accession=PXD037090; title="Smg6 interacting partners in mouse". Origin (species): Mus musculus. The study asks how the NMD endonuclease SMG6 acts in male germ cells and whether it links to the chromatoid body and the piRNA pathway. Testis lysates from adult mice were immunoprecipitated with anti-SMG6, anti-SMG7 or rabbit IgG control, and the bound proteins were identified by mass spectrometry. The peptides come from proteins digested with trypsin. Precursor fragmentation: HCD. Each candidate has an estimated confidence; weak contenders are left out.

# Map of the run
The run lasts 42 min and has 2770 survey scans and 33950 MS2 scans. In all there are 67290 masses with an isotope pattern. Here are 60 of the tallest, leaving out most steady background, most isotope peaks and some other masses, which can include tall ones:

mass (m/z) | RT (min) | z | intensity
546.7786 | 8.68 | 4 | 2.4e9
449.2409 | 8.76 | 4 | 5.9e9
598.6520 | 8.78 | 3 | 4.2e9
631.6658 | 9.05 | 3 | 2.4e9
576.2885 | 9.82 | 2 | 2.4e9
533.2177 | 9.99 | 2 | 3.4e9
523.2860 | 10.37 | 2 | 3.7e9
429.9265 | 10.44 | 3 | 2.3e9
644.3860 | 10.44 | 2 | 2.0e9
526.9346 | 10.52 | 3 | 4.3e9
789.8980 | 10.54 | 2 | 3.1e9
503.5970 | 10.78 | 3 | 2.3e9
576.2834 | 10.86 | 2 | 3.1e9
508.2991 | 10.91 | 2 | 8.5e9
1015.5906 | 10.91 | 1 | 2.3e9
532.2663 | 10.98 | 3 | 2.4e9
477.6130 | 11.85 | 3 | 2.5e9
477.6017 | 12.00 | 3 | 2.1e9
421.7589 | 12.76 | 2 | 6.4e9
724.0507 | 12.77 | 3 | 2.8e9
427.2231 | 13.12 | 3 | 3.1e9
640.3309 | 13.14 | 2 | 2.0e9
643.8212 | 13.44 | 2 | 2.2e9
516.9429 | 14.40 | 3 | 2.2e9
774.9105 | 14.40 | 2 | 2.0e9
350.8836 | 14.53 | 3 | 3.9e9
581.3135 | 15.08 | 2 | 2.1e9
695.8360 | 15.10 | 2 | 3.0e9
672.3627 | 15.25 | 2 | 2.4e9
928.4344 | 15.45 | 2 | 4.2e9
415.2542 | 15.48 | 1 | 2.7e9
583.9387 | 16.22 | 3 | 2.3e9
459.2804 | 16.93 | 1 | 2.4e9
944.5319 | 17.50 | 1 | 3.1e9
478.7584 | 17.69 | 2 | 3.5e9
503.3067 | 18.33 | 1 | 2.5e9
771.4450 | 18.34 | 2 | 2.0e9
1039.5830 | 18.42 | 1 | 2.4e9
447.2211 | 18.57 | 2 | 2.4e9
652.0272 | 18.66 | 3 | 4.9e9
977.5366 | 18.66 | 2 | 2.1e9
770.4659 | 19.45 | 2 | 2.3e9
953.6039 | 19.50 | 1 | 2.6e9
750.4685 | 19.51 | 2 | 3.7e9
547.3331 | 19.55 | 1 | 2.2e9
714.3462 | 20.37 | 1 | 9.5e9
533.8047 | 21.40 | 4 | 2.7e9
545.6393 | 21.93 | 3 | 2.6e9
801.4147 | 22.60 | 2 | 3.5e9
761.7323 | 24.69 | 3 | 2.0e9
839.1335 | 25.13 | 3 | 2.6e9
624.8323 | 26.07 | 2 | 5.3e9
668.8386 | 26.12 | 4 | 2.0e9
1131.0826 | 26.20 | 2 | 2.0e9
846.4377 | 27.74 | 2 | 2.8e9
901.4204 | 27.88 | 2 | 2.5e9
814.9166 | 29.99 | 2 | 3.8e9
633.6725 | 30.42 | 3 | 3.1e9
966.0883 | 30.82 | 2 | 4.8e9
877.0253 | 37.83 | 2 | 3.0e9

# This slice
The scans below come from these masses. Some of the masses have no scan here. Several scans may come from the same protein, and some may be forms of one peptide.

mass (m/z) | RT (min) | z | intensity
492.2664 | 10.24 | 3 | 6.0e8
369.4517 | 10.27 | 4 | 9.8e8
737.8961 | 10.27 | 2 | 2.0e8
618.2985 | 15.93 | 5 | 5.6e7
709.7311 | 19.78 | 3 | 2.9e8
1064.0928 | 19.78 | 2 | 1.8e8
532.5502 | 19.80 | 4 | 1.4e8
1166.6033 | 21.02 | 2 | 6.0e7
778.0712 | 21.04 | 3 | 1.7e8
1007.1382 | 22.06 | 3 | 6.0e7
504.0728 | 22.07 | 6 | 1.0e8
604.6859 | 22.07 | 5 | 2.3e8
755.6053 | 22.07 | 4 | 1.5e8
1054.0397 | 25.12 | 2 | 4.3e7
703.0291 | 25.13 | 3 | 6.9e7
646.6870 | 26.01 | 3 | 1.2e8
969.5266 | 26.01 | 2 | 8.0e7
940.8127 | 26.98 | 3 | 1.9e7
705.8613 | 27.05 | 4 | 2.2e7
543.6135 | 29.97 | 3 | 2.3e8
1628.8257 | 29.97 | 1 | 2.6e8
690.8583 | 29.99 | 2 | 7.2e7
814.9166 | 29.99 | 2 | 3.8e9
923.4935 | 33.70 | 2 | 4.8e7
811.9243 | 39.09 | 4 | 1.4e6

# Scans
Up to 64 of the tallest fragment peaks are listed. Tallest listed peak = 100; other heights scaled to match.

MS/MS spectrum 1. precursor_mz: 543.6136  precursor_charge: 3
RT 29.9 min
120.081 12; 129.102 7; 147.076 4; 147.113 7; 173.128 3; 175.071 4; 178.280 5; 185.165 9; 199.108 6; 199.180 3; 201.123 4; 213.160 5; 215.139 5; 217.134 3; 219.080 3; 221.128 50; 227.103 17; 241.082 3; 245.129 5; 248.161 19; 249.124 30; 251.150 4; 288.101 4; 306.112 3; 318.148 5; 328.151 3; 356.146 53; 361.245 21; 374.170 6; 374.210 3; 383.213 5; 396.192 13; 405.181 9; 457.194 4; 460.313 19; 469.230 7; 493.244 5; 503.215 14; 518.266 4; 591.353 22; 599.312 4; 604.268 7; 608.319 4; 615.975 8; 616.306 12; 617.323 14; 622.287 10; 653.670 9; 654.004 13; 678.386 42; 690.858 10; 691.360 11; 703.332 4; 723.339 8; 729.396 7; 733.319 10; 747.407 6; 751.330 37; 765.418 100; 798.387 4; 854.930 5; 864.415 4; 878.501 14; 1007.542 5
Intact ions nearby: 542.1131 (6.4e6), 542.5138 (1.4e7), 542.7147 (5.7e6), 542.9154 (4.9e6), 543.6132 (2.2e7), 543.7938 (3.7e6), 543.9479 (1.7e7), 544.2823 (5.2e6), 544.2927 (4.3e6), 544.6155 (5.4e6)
Labelled peaks: 147.113 is y1 | 248.161 is y2 | 361.245 is y3 | 460.313 is y4 | 591.353 is y5 | 678.386 is y6 | 765.418 is y7 | 383.213 is y7++ | 878.501 is y8 | 1007.542 is y9 | 617.323 is y11++ | 690.858 is y12++ | 249.124 is b2 | 396.192 is b3 | 493.244 is b4 | 622.287 is b5 | 751.330 is b6 | 864.415 is b7 | 129.102 is y1-H2O | 747.407 is y7-H2O | 374.210 is y7-H2O++ | 608.319 is y11-H2O++ | 733.319 is b6-H2O | 221.128 is a2 | 723.339 is a6 | 147.076 is internal SS-CO | 173.128 is internal IS-CO | 175.071 is internal SS | 185.165 is internal VL-CO | 199.108 is internal PE-CO | 201.123 is internal IS | 213.160 is internal VL | 215.139 is internal LT | 217.134 is internal FP-CO | 219.080 is internal SM | 227.103 is internal PE | 245.129 is internal FP | 288.101 is internal SSM-H2O | 306.112 is internal SSM | 318.148 is internal SMV | 356.146 is internal PEE | 374.170 is internal FPE | 405.181 is internal SSMV | 469.230 is internal PEEI | 503.215 is internal FPEE | 120.081 is immonium F | 691.360 is y12++ 13C
Likeliest peptide: TFFPEEISSMVLTK
Match confidence: high
Protein: Heat shock-related 70 kDa protein 2 (Hspa2, P17156)

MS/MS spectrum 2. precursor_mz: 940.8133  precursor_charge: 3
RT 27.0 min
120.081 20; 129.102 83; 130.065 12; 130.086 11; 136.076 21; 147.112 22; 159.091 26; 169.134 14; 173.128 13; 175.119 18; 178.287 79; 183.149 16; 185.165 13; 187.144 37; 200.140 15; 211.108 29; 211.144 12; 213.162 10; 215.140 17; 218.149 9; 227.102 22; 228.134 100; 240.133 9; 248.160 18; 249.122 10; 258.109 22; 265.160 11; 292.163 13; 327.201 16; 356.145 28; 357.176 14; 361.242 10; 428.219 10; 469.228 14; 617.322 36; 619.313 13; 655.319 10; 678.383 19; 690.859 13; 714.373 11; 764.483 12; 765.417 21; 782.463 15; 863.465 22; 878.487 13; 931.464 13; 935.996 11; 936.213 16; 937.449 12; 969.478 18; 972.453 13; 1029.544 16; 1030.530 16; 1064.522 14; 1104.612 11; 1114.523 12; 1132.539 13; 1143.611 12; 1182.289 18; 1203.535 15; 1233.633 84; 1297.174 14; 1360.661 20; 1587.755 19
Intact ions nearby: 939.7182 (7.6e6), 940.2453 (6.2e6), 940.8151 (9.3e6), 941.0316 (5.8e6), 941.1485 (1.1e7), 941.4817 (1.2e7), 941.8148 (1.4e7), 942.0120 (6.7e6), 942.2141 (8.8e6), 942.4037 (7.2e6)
Against scan 1, the neutral mass is about 1191.60 Da heavier. The peaks in common include scan 1's y1, y2, y3, y6, y7, y8, y11++ and y12++.
Labelled peaks: 147.112 is y1 | 248.160 is y2 | 361.242 is y3 | 678.383 is y6 | 765.417 is y7 | 878.487 is y8 | 1233.633 is y11 | 617.322 is y11++ | 690.859 is y12++ | 1297.174 is y22++ | 228.134 is b2 | 327.201 is b3 | 619.313 is b5 | 1064.522 is b9 | 129.102 is y1-H2O | 130.086 is y1-NH3 | 211.108 is b2-NH3 | 200.140 is a2 | 356.145 is internal PEE | 357.176 is internal QVE | 469.228 is internal PEEI | 120.081 is immonium F | 136.076 is immonium Y
Likeliest peptide: VQVEYKGEMKTFFPEEISSMVLTK
Match confidence: high
Protein: Heat shock-related 70 kDa protein 2 (Hspa2, P17156)

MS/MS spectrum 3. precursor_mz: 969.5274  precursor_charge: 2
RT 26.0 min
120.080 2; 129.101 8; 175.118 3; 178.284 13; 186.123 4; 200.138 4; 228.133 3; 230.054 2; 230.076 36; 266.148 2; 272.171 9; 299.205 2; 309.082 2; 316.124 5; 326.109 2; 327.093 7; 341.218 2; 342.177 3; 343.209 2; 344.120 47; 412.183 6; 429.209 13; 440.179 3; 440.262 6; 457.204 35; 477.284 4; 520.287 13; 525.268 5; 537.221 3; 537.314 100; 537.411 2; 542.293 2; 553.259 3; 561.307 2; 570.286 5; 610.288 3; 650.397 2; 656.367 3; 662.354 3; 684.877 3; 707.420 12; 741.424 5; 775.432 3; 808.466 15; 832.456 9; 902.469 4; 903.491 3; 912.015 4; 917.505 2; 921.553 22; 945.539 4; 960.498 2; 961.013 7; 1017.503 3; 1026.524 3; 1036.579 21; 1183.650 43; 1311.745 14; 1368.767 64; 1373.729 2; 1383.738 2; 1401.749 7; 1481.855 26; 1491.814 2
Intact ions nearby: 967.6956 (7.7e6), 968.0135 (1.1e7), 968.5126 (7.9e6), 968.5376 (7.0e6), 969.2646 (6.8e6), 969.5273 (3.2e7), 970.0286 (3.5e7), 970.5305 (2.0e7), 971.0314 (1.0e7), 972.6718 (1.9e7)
Labelled peaks: 175.118 is y1 | 272.171 is y2 | 343.209 is y3 | 440.262 is y4 | 537.314 is y5 | 650.397 is y6 | 707.420 is y7 | 808.466 is y8 | 921.553 is y9 | 1036.579 is y10 | 1183.650 is y11 | 1311.745 is y12 | 656.367 is y12++ | 1368.767 is y13 | 684.877 is y13++ | 1481.855 is y14 | 741.424 is y14++ | 912.015 is y17++ | 230.076 is b2 | 344.120 is b3 | 457.204 is b4 | 570.286 is b5 | 902.469 is b8 | 1017.503 is b9 | 1401.749 is b13 | 520.287 is y5-NH3 | 903.491 is y17-NH3++ | 326.109 is b3-H2O | 327.093 is b3-NH3 | 440.179 is b4-NH3 | 553.259 is b5-NH3 | 610.288 is b6-NH3 | 1383.738 is b13-H2O | 316.124 is a3 | 429.209 is a4 | 542.293 is a5 | 961.013 is p-NH3++ | 186.123 is internal GK | 200.138 is internal NL-CO | 228.133 is internal NL | 266.148 is internal PPA | 341.218 is internal NLL | 342.177 is internal NNL | 120.080 is immonium F
Likeliest peptide: DNNLLGKFDLTGIPPAPR
Match confidence: high
Protein: Heat shock-related 70 kDa protein 2 (Hspa2, P17156)

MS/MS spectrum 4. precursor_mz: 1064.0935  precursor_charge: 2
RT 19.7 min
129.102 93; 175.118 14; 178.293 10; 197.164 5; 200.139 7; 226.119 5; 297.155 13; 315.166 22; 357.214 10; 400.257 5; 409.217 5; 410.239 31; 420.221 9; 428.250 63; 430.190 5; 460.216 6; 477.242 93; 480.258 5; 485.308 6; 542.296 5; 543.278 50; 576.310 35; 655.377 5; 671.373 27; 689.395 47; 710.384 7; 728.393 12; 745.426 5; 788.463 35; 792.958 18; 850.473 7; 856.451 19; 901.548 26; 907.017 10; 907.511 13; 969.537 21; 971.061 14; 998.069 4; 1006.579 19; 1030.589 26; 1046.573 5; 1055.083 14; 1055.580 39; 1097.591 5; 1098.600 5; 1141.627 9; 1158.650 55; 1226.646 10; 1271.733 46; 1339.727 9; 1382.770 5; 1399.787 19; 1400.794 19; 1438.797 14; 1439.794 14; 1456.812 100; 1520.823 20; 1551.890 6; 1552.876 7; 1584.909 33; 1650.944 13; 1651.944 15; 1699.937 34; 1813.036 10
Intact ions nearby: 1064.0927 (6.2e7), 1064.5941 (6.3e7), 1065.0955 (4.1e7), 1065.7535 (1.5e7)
Labelled peaks: 175.118 is y1 | 420.221 is y4 | 477.242 is y5 | 576.310 is y6 | 689.395 is y7 | 788.463 is y8 | 901.548 is y9 | 1030.589 is y10 | 1158.650 is y11 | 1271.733 is y12 | 1399.787 is y13 | 1456.812 is y14 | 1584.909 is y15 | 792.958 is y15++ | 1699.937 is y16 | 850.473 is y16++ | 907.017 is y17++ | 971.061 is y18++ | 1006.579 is y19++ | 315.166 is b3 | 428.250 is b4 | 543.278 is b5 | 671.373 is b6 | 728.393 is b7 | 856.451 is b8 | 969.537 is b9 | 1097.591 is b10 | 1226.646 is b11 | 1339.727 is b12 | 1438.797 is b13 | 1650.944 is b15 | 460.216 is y5-NH3 | 1141.627 is y11-NH3 | 1382.770 is y13-NH3 | 1439.794 is y14-NH3 | 998.069 is y19-NH3++ | 297.155 is b3-H2O | 410.239 is b4-H2O | 710.384 is b7-H2O | 400.257 is a4 | 1055.083 is p-H2O++ | 1055.580 is p-NH3++ | 200.139 is internal AK | 357.214 is internal KLD | 485.308 is internal KLDK | 907.511 is y17++ 13C | 1098.600 is b10 13C | 1400.794 is y13 13C | 1651.944 is b15 13C
Likeliest peptide: DAKLDKGQIQEIVLVGGSTR
Match confidence: high
Protein: Heat shock-related 70 kDa protein 2 (Hspa2, P17156)

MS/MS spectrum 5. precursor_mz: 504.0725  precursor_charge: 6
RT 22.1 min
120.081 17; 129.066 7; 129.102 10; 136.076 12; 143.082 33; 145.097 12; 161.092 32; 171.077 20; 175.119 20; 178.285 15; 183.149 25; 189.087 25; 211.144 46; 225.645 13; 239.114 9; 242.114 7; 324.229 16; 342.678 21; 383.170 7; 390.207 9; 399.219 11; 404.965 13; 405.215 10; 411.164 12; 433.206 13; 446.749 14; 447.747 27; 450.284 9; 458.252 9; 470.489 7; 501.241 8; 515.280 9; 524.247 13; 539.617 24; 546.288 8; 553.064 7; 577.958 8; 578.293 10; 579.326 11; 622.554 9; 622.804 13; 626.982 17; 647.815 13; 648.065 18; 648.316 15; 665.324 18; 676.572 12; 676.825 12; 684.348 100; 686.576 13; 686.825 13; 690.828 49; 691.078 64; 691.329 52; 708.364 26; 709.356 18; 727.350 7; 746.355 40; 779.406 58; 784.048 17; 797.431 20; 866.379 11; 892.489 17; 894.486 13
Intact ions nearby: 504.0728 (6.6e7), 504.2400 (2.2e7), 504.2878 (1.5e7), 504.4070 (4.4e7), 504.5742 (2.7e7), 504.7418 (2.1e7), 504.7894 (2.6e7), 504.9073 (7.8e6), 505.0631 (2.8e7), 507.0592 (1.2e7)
Labelled peaks: 175.119 is y1 | 450.284 is y3 | 225.645 is y3++ | 579.326 is y4 | 708.364 is y5 | 779.406 is y6 | 390.207 is y6++ | 892.489 is y7 | 446.749 is y7++ | 515.280 is y8++ | 539.617 is y13+++ | 577.958 is y14+++ | 626.982 is y15+++ | 665.324 is y16+++ | 727.350 is y18+++ | 746.355 is y19+++ | 784.048 is y20+++ | 189.087 is b2 | 171.077 is b2-H2O | 242.114 is b3-H2O | 161.092 is a2 | 501.241 is p-NH3^6 | 405.215 is internal EFK | 411.164 is internal GDTH | 120.081 is immonium F | 578.293 is y14+++ 13C
Likeliest peptide: STAGDTHLGGEDFDNRMVSHLAEEFKR
Match confidence: high
Protein: Heat shock-related 70 kDa protein 2 (Hspa2, P17156)

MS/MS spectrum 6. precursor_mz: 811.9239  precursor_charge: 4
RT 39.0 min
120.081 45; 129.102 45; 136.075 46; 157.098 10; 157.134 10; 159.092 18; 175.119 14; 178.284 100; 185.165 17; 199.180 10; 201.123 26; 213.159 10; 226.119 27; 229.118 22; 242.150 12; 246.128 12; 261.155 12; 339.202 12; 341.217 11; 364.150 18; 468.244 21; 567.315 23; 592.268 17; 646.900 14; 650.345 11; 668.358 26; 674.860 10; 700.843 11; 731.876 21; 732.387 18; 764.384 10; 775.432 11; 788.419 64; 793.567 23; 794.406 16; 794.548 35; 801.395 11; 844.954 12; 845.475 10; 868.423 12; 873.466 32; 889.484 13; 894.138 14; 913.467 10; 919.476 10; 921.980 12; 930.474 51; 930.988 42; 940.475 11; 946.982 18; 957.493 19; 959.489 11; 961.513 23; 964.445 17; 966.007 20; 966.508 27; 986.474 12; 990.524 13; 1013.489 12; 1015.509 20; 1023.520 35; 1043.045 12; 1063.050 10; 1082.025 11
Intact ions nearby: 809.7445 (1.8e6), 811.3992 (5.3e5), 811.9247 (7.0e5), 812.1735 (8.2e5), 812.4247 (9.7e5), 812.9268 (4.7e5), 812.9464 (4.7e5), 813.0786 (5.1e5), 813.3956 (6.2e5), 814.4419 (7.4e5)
Labelled peaks: 261.155 is y2 | 674.860 is y13++ | 731.876 is y14++ | 788.419 is y15++ | 844.954 is y16++ | 873.466 is y17++ | 966.007 is y19++ | 1023.520 is y20++ | 157.098 is b2 | 921.980 is y18-NH3++ | 957.493 is y19-NH3++ | 129.102 is a2 | 339.202 is internal PQI | 341.217 is internal ILN | 364.150 is internal TFD | 468.244 is internal PQIE | 567.315 is internal PQIEV | 668.358 is internal PQIEVT | 120.081 is immonium F | 966.508 is y19++ 13C
Likeliest peptide: GVPQIEVTFDIDANGILNVTAADKSTGKENK
Match confidence: fairly high
Protein: Heat shock-related 70 kDa protein 2 (Hspa2, P17156)

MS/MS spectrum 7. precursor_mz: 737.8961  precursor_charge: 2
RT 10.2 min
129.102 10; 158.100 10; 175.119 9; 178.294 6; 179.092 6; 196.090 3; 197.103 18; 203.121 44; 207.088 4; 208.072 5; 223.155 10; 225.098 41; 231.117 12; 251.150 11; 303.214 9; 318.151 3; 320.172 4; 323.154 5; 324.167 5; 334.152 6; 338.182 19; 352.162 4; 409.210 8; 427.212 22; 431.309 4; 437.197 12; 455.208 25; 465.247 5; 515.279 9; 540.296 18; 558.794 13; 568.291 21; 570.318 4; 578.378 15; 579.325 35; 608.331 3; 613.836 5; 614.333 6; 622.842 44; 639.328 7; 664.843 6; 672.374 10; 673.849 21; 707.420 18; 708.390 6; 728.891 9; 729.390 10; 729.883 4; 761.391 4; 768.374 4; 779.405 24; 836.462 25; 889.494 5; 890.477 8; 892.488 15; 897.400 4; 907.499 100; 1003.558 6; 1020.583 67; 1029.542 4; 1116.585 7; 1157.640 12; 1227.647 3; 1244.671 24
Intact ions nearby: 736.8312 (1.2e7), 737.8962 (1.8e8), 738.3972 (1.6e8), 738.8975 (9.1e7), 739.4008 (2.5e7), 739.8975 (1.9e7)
Labelled peaks: 303.214 is y2 | 431.309 is y3 | 578.378 is y4 | 707.420 is y5 | 836.462 is y6 | 907.499 is y7 | 1020.583 is y8 | 1157.640 is y9 | 579.325 is y9++ | 1244.671 is y10 | 622.842 is y10++ | 672.374 is y11++ | 231.117 is b2 | 318.151 is b3 | 455.208 is b4 | 568.291 is b5 | 639.328 is b6 | 320.172 is b6++ | 768.374 is b7 | 664.843 is b11++ | 129.102 is y1-H2O | 889.494 is y7-H2O | 890.477 is y7-NH3 | 1003.558 is y8-NH3 | 570.318 is y9-H2O++ | 1227.647 is y10-NH3 | 613.836 is y10-H2O++ | 614.333 is y10-NH3++ | 437.197 is b4-H2O | 203.121 is a2 | 427.212 is a4 | 540.296 is a5 | 728.891 is p-H2O++ | 197.103 is internal SH-CO | 207.088 is internal SH-H2O | 223.155 is internal HL-CO | 225.098 is internal SH | 251.150 is internal HL | 324.167 is internal VSH | 338.182 is internal SHL | 729.390 is p-H2O++ 13C
Likeliest peptide: MVSHLAEEFKRK
Match confidence: high
Protein: Heat shock-related 70 kDa protein 2 (Hspa2, P17156)

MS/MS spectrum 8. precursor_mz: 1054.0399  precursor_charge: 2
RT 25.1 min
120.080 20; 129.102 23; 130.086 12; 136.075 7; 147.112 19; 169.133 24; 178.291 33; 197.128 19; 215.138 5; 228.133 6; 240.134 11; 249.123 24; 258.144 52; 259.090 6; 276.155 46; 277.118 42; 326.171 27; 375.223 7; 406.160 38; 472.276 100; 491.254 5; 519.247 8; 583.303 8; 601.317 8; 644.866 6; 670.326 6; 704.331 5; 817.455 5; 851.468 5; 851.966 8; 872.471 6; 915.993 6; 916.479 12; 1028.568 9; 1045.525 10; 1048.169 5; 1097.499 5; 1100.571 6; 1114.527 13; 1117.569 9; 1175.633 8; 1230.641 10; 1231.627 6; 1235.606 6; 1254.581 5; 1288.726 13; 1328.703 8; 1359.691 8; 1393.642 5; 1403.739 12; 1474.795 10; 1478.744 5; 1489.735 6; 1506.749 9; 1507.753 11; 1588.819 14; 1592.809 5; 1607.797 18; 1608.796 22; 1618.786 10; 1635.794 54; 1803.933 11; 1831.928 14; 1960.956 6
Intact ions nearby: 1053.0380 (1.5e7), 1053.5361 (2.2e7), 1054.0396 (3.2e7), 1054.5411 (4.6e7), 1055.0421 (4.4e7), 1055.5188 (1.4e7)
Labelled peaks: 147.112 is y1 | 276.155 is y2 | 375.223 is y3 | 472.276 is y4 | 601.317 is y5 | 872.471 is y8 | 1028.568 is y9 | 1175.633 is y10 | 1288.726 is y11 | 644.866 is y11++ | 1403.739 is y12 | 1474.795 is y13 | 1588.819 is y14 | 851.468 is y15++ | 915.993 is y16++ | 277.118 is b2 | 406.160 is b3 | 519.247 is b4 | 704.331 is b6 | 1235.606 is b10 | 1506.749 is b13 | 1635.794 is b14 | 1831.928 is b16 | 916.479 is b16++ | 1960.956 is b17 | 129.102 is y1-H2O | 130.086 is y1-NH3 | 258.144 is y2-H2O | 583.303 is y5-H2O | 1489.735 is b13-NH3 | 1618.786 is b14-NH3 | 249.123 is a2 | 1607.797 is a14 | 1803.933 is a16 | 1045.525 is p-NH3++ | 169.133 is internal PV-CO | 197.128 is internal PV | 215.138 is internal TL | 228.133 is internal LN | 259.090 is internal EE | 326.171 is internal EPV | 120.080 is immonium F | 851.966 is y15++ 13C | 1507.753 is b13 13C | 1608.796 is a14 13C
Likeliest peptide: FEELNADLFRGTLEPVEK
Match confidence: high
Protein: Heat shock-related 70 kDa protein 2 (Hspa2, P17156)

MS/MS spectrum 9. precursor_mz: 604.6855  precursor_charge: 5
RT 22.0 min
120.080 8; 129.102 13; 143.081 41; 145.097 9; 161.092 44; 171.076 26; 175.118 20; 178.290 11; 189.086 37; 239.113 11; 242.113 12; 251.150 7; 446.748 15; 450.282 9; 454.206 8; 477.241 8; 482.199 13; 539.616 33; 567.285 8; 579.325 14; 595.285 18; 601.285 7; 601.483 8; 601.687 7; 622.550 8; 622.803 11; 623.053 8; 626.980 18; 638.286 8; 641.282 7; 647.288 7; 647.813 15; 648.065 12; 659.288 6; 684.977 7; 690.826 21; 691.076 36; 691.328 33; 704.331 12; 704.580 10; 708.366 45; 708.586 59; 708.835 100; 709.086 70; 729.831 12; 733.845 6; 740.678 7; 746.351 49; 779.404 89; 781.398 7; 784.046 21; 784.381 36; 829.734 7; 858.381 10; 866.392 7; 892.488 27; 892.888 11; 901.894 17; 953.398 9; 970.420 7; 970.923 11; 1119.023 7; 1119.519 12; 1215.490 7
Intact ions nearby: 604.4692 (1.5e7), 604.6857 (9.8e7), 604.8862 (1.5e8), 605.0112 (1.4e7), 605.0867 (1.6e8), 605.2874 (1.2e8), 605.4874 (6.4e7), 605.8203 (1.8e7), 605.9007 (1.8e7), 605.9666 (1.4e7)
Same neutral mass as scan 5, at another charge and at about the same time. Recurring here: that scan's y5, y6, y7, y7++, y13+++, y15+++, y19+++ and y20+++.
Labelled peaks: 175.118 is y1 | 450.282 is y3 | 579.325 is y4 | 708.366 is y5 | 779.404 is y6 | 892.488 is y7 | 446.748 is y7++ | 539.616 is y13+++ | 626.980 is y15+++ | 1119.023 is y19++ | 746.351 is y19+++ | 784.046 is y20+++ | 829.734 is y21+++ | 189.086 is b2 | 171.076 is b2-H2O | 242.113 is b3-H2O | 161.092 is a2 | 601.285 is p-NH3^5 | 239.113 is internal TH | 251.150 is internal HL | 120.080 is immonium F | 601.483 is p-NH3^5 13C | 601.687 is p-NH3^5 13C2 | 784.381 is y20+++ 13C | 1119.519 is y19++ 13C
Likeliest peptide: STAGDTHLGGEDFDNRMVSHLAEEFKR
Match confidence: fairly high
Protein: Heat shock-related 70 kDa protein 2 (Hspa2, P17156)

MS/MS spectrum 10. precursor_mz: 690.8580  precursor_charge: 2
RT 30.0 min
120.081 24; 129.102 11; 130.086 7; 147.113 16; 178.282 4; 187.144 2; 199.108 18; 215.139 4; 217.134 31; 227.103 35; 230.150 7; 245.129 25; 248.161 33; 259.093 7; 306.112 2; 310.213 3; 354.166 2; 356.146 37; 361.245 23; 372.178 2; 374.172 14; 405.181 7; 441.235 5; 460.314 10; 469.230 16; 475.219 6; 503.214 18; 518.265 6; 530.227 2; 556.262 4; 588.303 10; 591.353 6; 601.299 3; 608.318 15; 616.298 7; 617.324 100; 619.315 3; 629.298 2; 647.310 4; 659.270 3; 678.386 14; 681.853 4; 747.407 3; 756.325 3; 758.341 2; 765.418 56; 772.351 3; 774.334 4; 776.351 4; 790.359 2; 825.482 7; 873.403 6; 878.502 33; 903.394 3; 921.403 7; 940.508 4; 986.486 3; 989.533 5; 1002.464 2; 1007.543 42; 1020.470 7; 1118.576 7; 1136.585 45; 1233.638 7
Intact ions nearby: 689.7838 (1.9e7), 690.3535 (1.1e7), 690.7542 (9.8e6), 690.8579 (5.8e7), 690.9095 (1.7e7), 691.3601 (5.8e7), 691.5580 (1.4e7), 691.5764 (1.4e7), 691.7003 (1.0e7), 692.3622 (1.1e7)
Against scan 1, the neutral mass is about 248.12 Da lighter. The two peak together, so the shorter may have broken off the longer in the ion source. Shared peaks include scan 1's y3, y4, y5, y6, y7, y8, y9 and y11++. Shifted by that mass: that scan's b4 to 245.129 (b2 here), b5 to 374.172 (b3 here), b6 to 503.214 (b4 here), b7 to 616.298 (b5 here).
Labelled peaks: 147.113 is y1 | 248.161 is y2 | 361.245 is y3 | 460.314 is y4 | 591.353 is y5 | 678.386 is y6 | 765.418 is y7 | 878.502 is y8 | 1007.543 is y9 | 1136.585 is y10 | 1233.638 is y11 | 617.324 is y11++ | 245.129 is b2 | 374.172 is b3 | 503.214 is b4 | 616.298 is b5 | 790.359 is b7 | 921.403 is b8 | 1020.470 is b9 | 129.102 is y1-H2O | 130.086 is y1-NH3 | 230.150 is y2-H2O | 747.407 is y7-H2O | 989.533 is y9-H2O | 1118.576 is y10-H2O | 608.318 is y11-H2O++ | 772.351 is b7-H2O | 903.394 is b8-H2O | 1002.464 is b9-H2O | 217.134 is a2 | 475.219 is a4 | 588.303 is a5 | 681.853 is p-H2O++ | 187.144 is internal LT-CO | 199.108 is internal PE-CO | 215.139 is internal LT | 227.103 is internal PE | 259.093 is internal EE | 306.112 is internal SSM | 354.166 is internal EEI-H2O | 356.146 is internal PEE | 372.178 is internal EEI | 405.181 is internal SSMV | 469.230 is internal PEEI | 556.262 is internal PEEIS | 120.081 is immonium F
Likeliest peptide: FPEEISSMVLTK
Match confidence: high
Protein: Heat shock-related 70 kDa protein 2 (Hspa2, P17156) (or a close relative)

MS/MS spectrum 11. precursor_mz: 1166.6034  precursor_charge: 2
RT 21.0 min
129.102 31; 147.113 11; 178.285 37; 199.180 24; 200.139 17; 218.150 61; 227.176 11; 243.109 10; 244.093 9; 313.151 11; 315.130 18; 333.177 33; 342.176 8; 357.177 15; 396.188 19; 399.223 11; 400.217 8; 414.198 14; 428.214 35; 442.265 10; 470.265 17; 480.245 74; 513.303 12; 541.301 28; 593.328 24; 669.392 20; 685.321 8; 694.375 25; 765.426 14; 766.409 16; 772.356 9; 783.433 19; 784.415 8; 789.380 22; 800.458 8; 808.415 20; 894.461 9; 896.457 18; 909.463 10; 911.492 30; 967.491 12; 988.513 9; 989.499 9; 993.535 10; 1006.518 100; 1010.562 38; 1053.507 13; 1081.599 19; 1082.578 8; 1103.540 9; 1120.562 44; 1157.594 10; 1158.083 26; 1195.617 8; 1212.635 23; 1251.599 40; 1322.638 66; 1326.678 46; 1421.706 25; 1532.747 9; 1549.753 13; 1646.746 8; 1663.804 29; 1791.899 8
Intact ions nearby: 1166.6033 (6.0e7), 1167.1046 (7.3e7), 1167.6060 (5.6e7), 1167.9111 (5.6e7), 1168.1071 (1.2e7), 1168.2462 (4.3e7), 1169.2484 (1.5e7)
Labelled peaks: 147.113 is y1 | 218.150 is y2 | 333.177 is y3 | 480.245 is y4 | 593.328 is y5 | 694.375 is y6 | 808.415 is y7 | 909.463 is y8 | 1006.518 is y9 | 1120.562 is y10 | 1251.599 is y11 | 1322.638 is y12 | 1421.706 is y13 | 1549.753 is y14 | 1663.804 is y15 | 1791.899 is y16 | 896.457 is y16++ | 967.491 is y18++ | 1053.507 is y20++ | 227.176 is b2 | 399.223 is b4 | 470.265 is b5 | 541.301 is b6 | 669.392 is b7 | 783.433 is b8 | 911.492 is b9 | 1010.562 is b10 | 1081.599 is b11 | 1212.635 is b12 | 1326.678 is b13 | 129.102 is y1-H2O | 200.139 is y2-H2O | 988.513 is y9-H2O | 989.499 is y9-NH3 | 1103.540 is y10-NH3 | 1532.747 is y14-NH3 | 765.426 is b8-H2O | 766.409 is b8-NH3 | 894.461 is b9-NH3 | 993.535 is b10-NH3 | 1195.617 is b12-NH3 | 199.180 is a2 | 442.265 is a5 | 513.303 is a6 | 1157.594 is p-H2O++ | 1158.083 is p-NH3++ | 243.109 is internal NQ | 244.093 is internal GDA | 313.151 is internal NPT | 315.130 is internal GDAA | 342.176 is internal NQV | 357.177 is internal IGDA | 414.198 is internal PTNT
Likeliest peptide: LIGDAAKNQVAMNPTNTIFDAK
Match confidence: high
Protein: Heat shock-related 70 kDa protein 2 (Hspa2, P17156)

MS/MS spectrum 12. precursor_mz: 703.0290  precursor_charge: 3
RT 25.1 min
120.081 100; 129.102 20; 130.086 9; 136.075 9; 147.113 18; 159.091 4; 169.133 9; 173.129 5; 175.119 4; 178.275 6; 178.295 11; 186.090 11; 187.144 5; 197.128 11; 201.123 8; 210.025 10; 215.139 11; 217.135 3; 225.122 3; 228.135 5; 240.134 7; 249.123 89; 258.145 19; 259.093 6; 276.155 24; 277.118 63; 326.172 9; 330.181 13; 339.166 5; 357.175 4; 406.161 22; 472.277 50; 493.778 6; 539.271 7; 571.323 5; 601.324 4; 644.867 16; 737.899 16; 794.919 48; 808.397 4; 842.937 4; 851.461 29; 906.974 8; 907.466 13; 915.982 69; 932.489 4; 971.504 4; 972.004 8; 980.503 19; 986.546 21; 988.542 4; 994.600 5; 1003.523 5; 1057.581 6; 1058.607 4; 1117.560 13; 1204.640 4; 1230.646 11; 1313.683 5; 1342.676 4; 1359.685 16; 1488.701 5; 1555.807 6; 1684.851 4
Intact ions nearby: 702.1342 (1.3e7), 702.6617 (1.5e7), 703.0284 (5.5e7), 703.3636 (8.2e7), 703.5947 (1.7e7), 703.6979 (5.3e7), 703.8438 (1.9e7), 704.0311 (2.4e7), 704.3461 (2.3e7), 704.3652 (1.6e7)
Same neutral mass as scan 8, in a different charge state and at about the same time. Shared peaks include that scan's b3, y1, y2, y4, y5, y11++, y15++ and y16++.
Labelled peaks: 147.113 is y1 | 276.155 is y2 | 472.277 is y4 | 601.324 is y5 | 644.867 is y11++ | 737.899 is y13++ | 794.919 is y14++ | 851.461 is y15++ | 915.982 is y16++ | 980.503 is y17++ | 277.118 is b2 | 406.161 is b3 | 129.102 is y1-H2O | 130.086 is y1-NH3 | 258.145 is y2-H2O | 906.974 is y16-H2O++ | 971.504 is y17-H2O++ | 907.466 is b16-H2O++ | 249.123 is a2 | 169.133 is internal PV-CO | 187.144 is internal TL-CO | 197.128 is internal PV | 215.139 is internal TL | 228.135 is internal LN | 259.093 is internal EE | 326.172 is internal EPV | 339.166 is internal ELN-H2O | 357.175 is internal ELN | 120.081 is immonium F | 972.004 is y17-H2O++ 13C
Likeliest peptide: FEELNADLFRGTLEPVEK
Match confidence: high
Protein: Heat shock-related 70 kDa protein 2 (Hspa2, P17156)

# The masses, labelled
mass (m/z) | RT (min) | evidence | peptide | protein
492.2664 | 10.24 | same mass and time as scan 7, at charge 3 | MVSHLAEEFKRK | Hspa2
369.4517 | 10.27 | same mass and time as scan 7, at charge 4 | MVSHLAEEFKRK | Hspa2
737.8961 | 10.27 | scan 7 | MVSHLAEEFKRK | Hspa2
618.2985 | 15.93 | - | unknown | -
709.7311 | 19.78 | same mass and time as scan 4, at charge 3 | DAKLDKGQIQEIVLVGGSTR | Hspa2
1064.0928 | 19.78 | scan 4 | DAKLDKGQIQEIVLVGGSTR | Hspa2
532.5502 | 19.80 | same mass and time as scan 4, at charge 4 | DAKLDKGQIQEIVLVGGSTR | Hspa2
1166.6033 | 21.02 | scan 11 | LIGDAAKNQVAMNPTNTIFDAK | Hspa2
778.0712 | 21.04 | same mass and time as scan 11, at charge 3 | LIGDAAKNQVAMNPTNTIFDAK | Hspa2
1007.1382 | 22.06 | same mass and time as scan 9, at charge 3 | STAGDTHLGGEDFDNRMVSHLAEEFKR | Hspa2
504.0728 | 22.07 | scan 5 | STAGDTHLGGEDFDNRMVSHLAEEFKR | Hspa2
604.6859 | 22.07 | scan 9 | STAGDTHLGGEDFDNRMVSHLAEEFKR | Hspa2
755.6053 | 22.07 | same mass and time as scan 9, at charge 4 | STAGDTHLGGEDFDNRMVSHLAEEFKR | Hspa2
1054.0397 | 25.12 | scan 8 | FEELNADLFRGTLEPVEK | Hspa2
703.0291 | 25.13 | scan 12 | FEELNADLFRGTLEPVEK | Hspa2
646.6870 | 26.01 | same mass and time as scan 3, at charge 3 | DNNLLGKFDLTGIPPAPR | Hspa2
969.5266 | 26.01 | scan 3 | DNNLLGKFDLTGIPPAPR | Hspa2
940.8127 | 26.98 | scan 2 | VQVEYKGEMKTFFPEEISSMVLTK | Hspa2
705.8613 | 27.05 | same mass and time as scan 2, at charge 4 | VQVEYKGEMKTFFPEEISSMVLTK | Hspa2
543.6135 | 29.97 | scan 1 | TFFPEEISSMVLTK | Hspa2
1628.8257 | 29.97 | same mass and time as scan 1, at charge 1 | TFFPEEISSMVLTK | Hspa2
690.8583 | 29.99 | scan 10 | FPEEISSMVLTK | Hspa2 (or a close relative)
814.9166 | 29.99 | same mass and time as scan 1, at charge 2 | TFFPEEISSMVLTK | Hspa2
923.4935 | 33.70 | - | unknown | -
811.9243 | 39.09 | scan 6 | GVPQIEVTFDIDANGILNVTAADKSTGKENK | Hspa2

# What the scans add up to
- Scans 1, 2, 3, 4, 5, 6, 7, 8, 9, 10, 11 and 12: 10 peptides of Heat shock-related 70 kDa protein 2 (Hspa2, P17156). These scans cover residues 51-72, 104-127, 224-251, 305-322, 326-345 and 455-503 of its 633 residues. 1 of the peptides could also come from a close relative.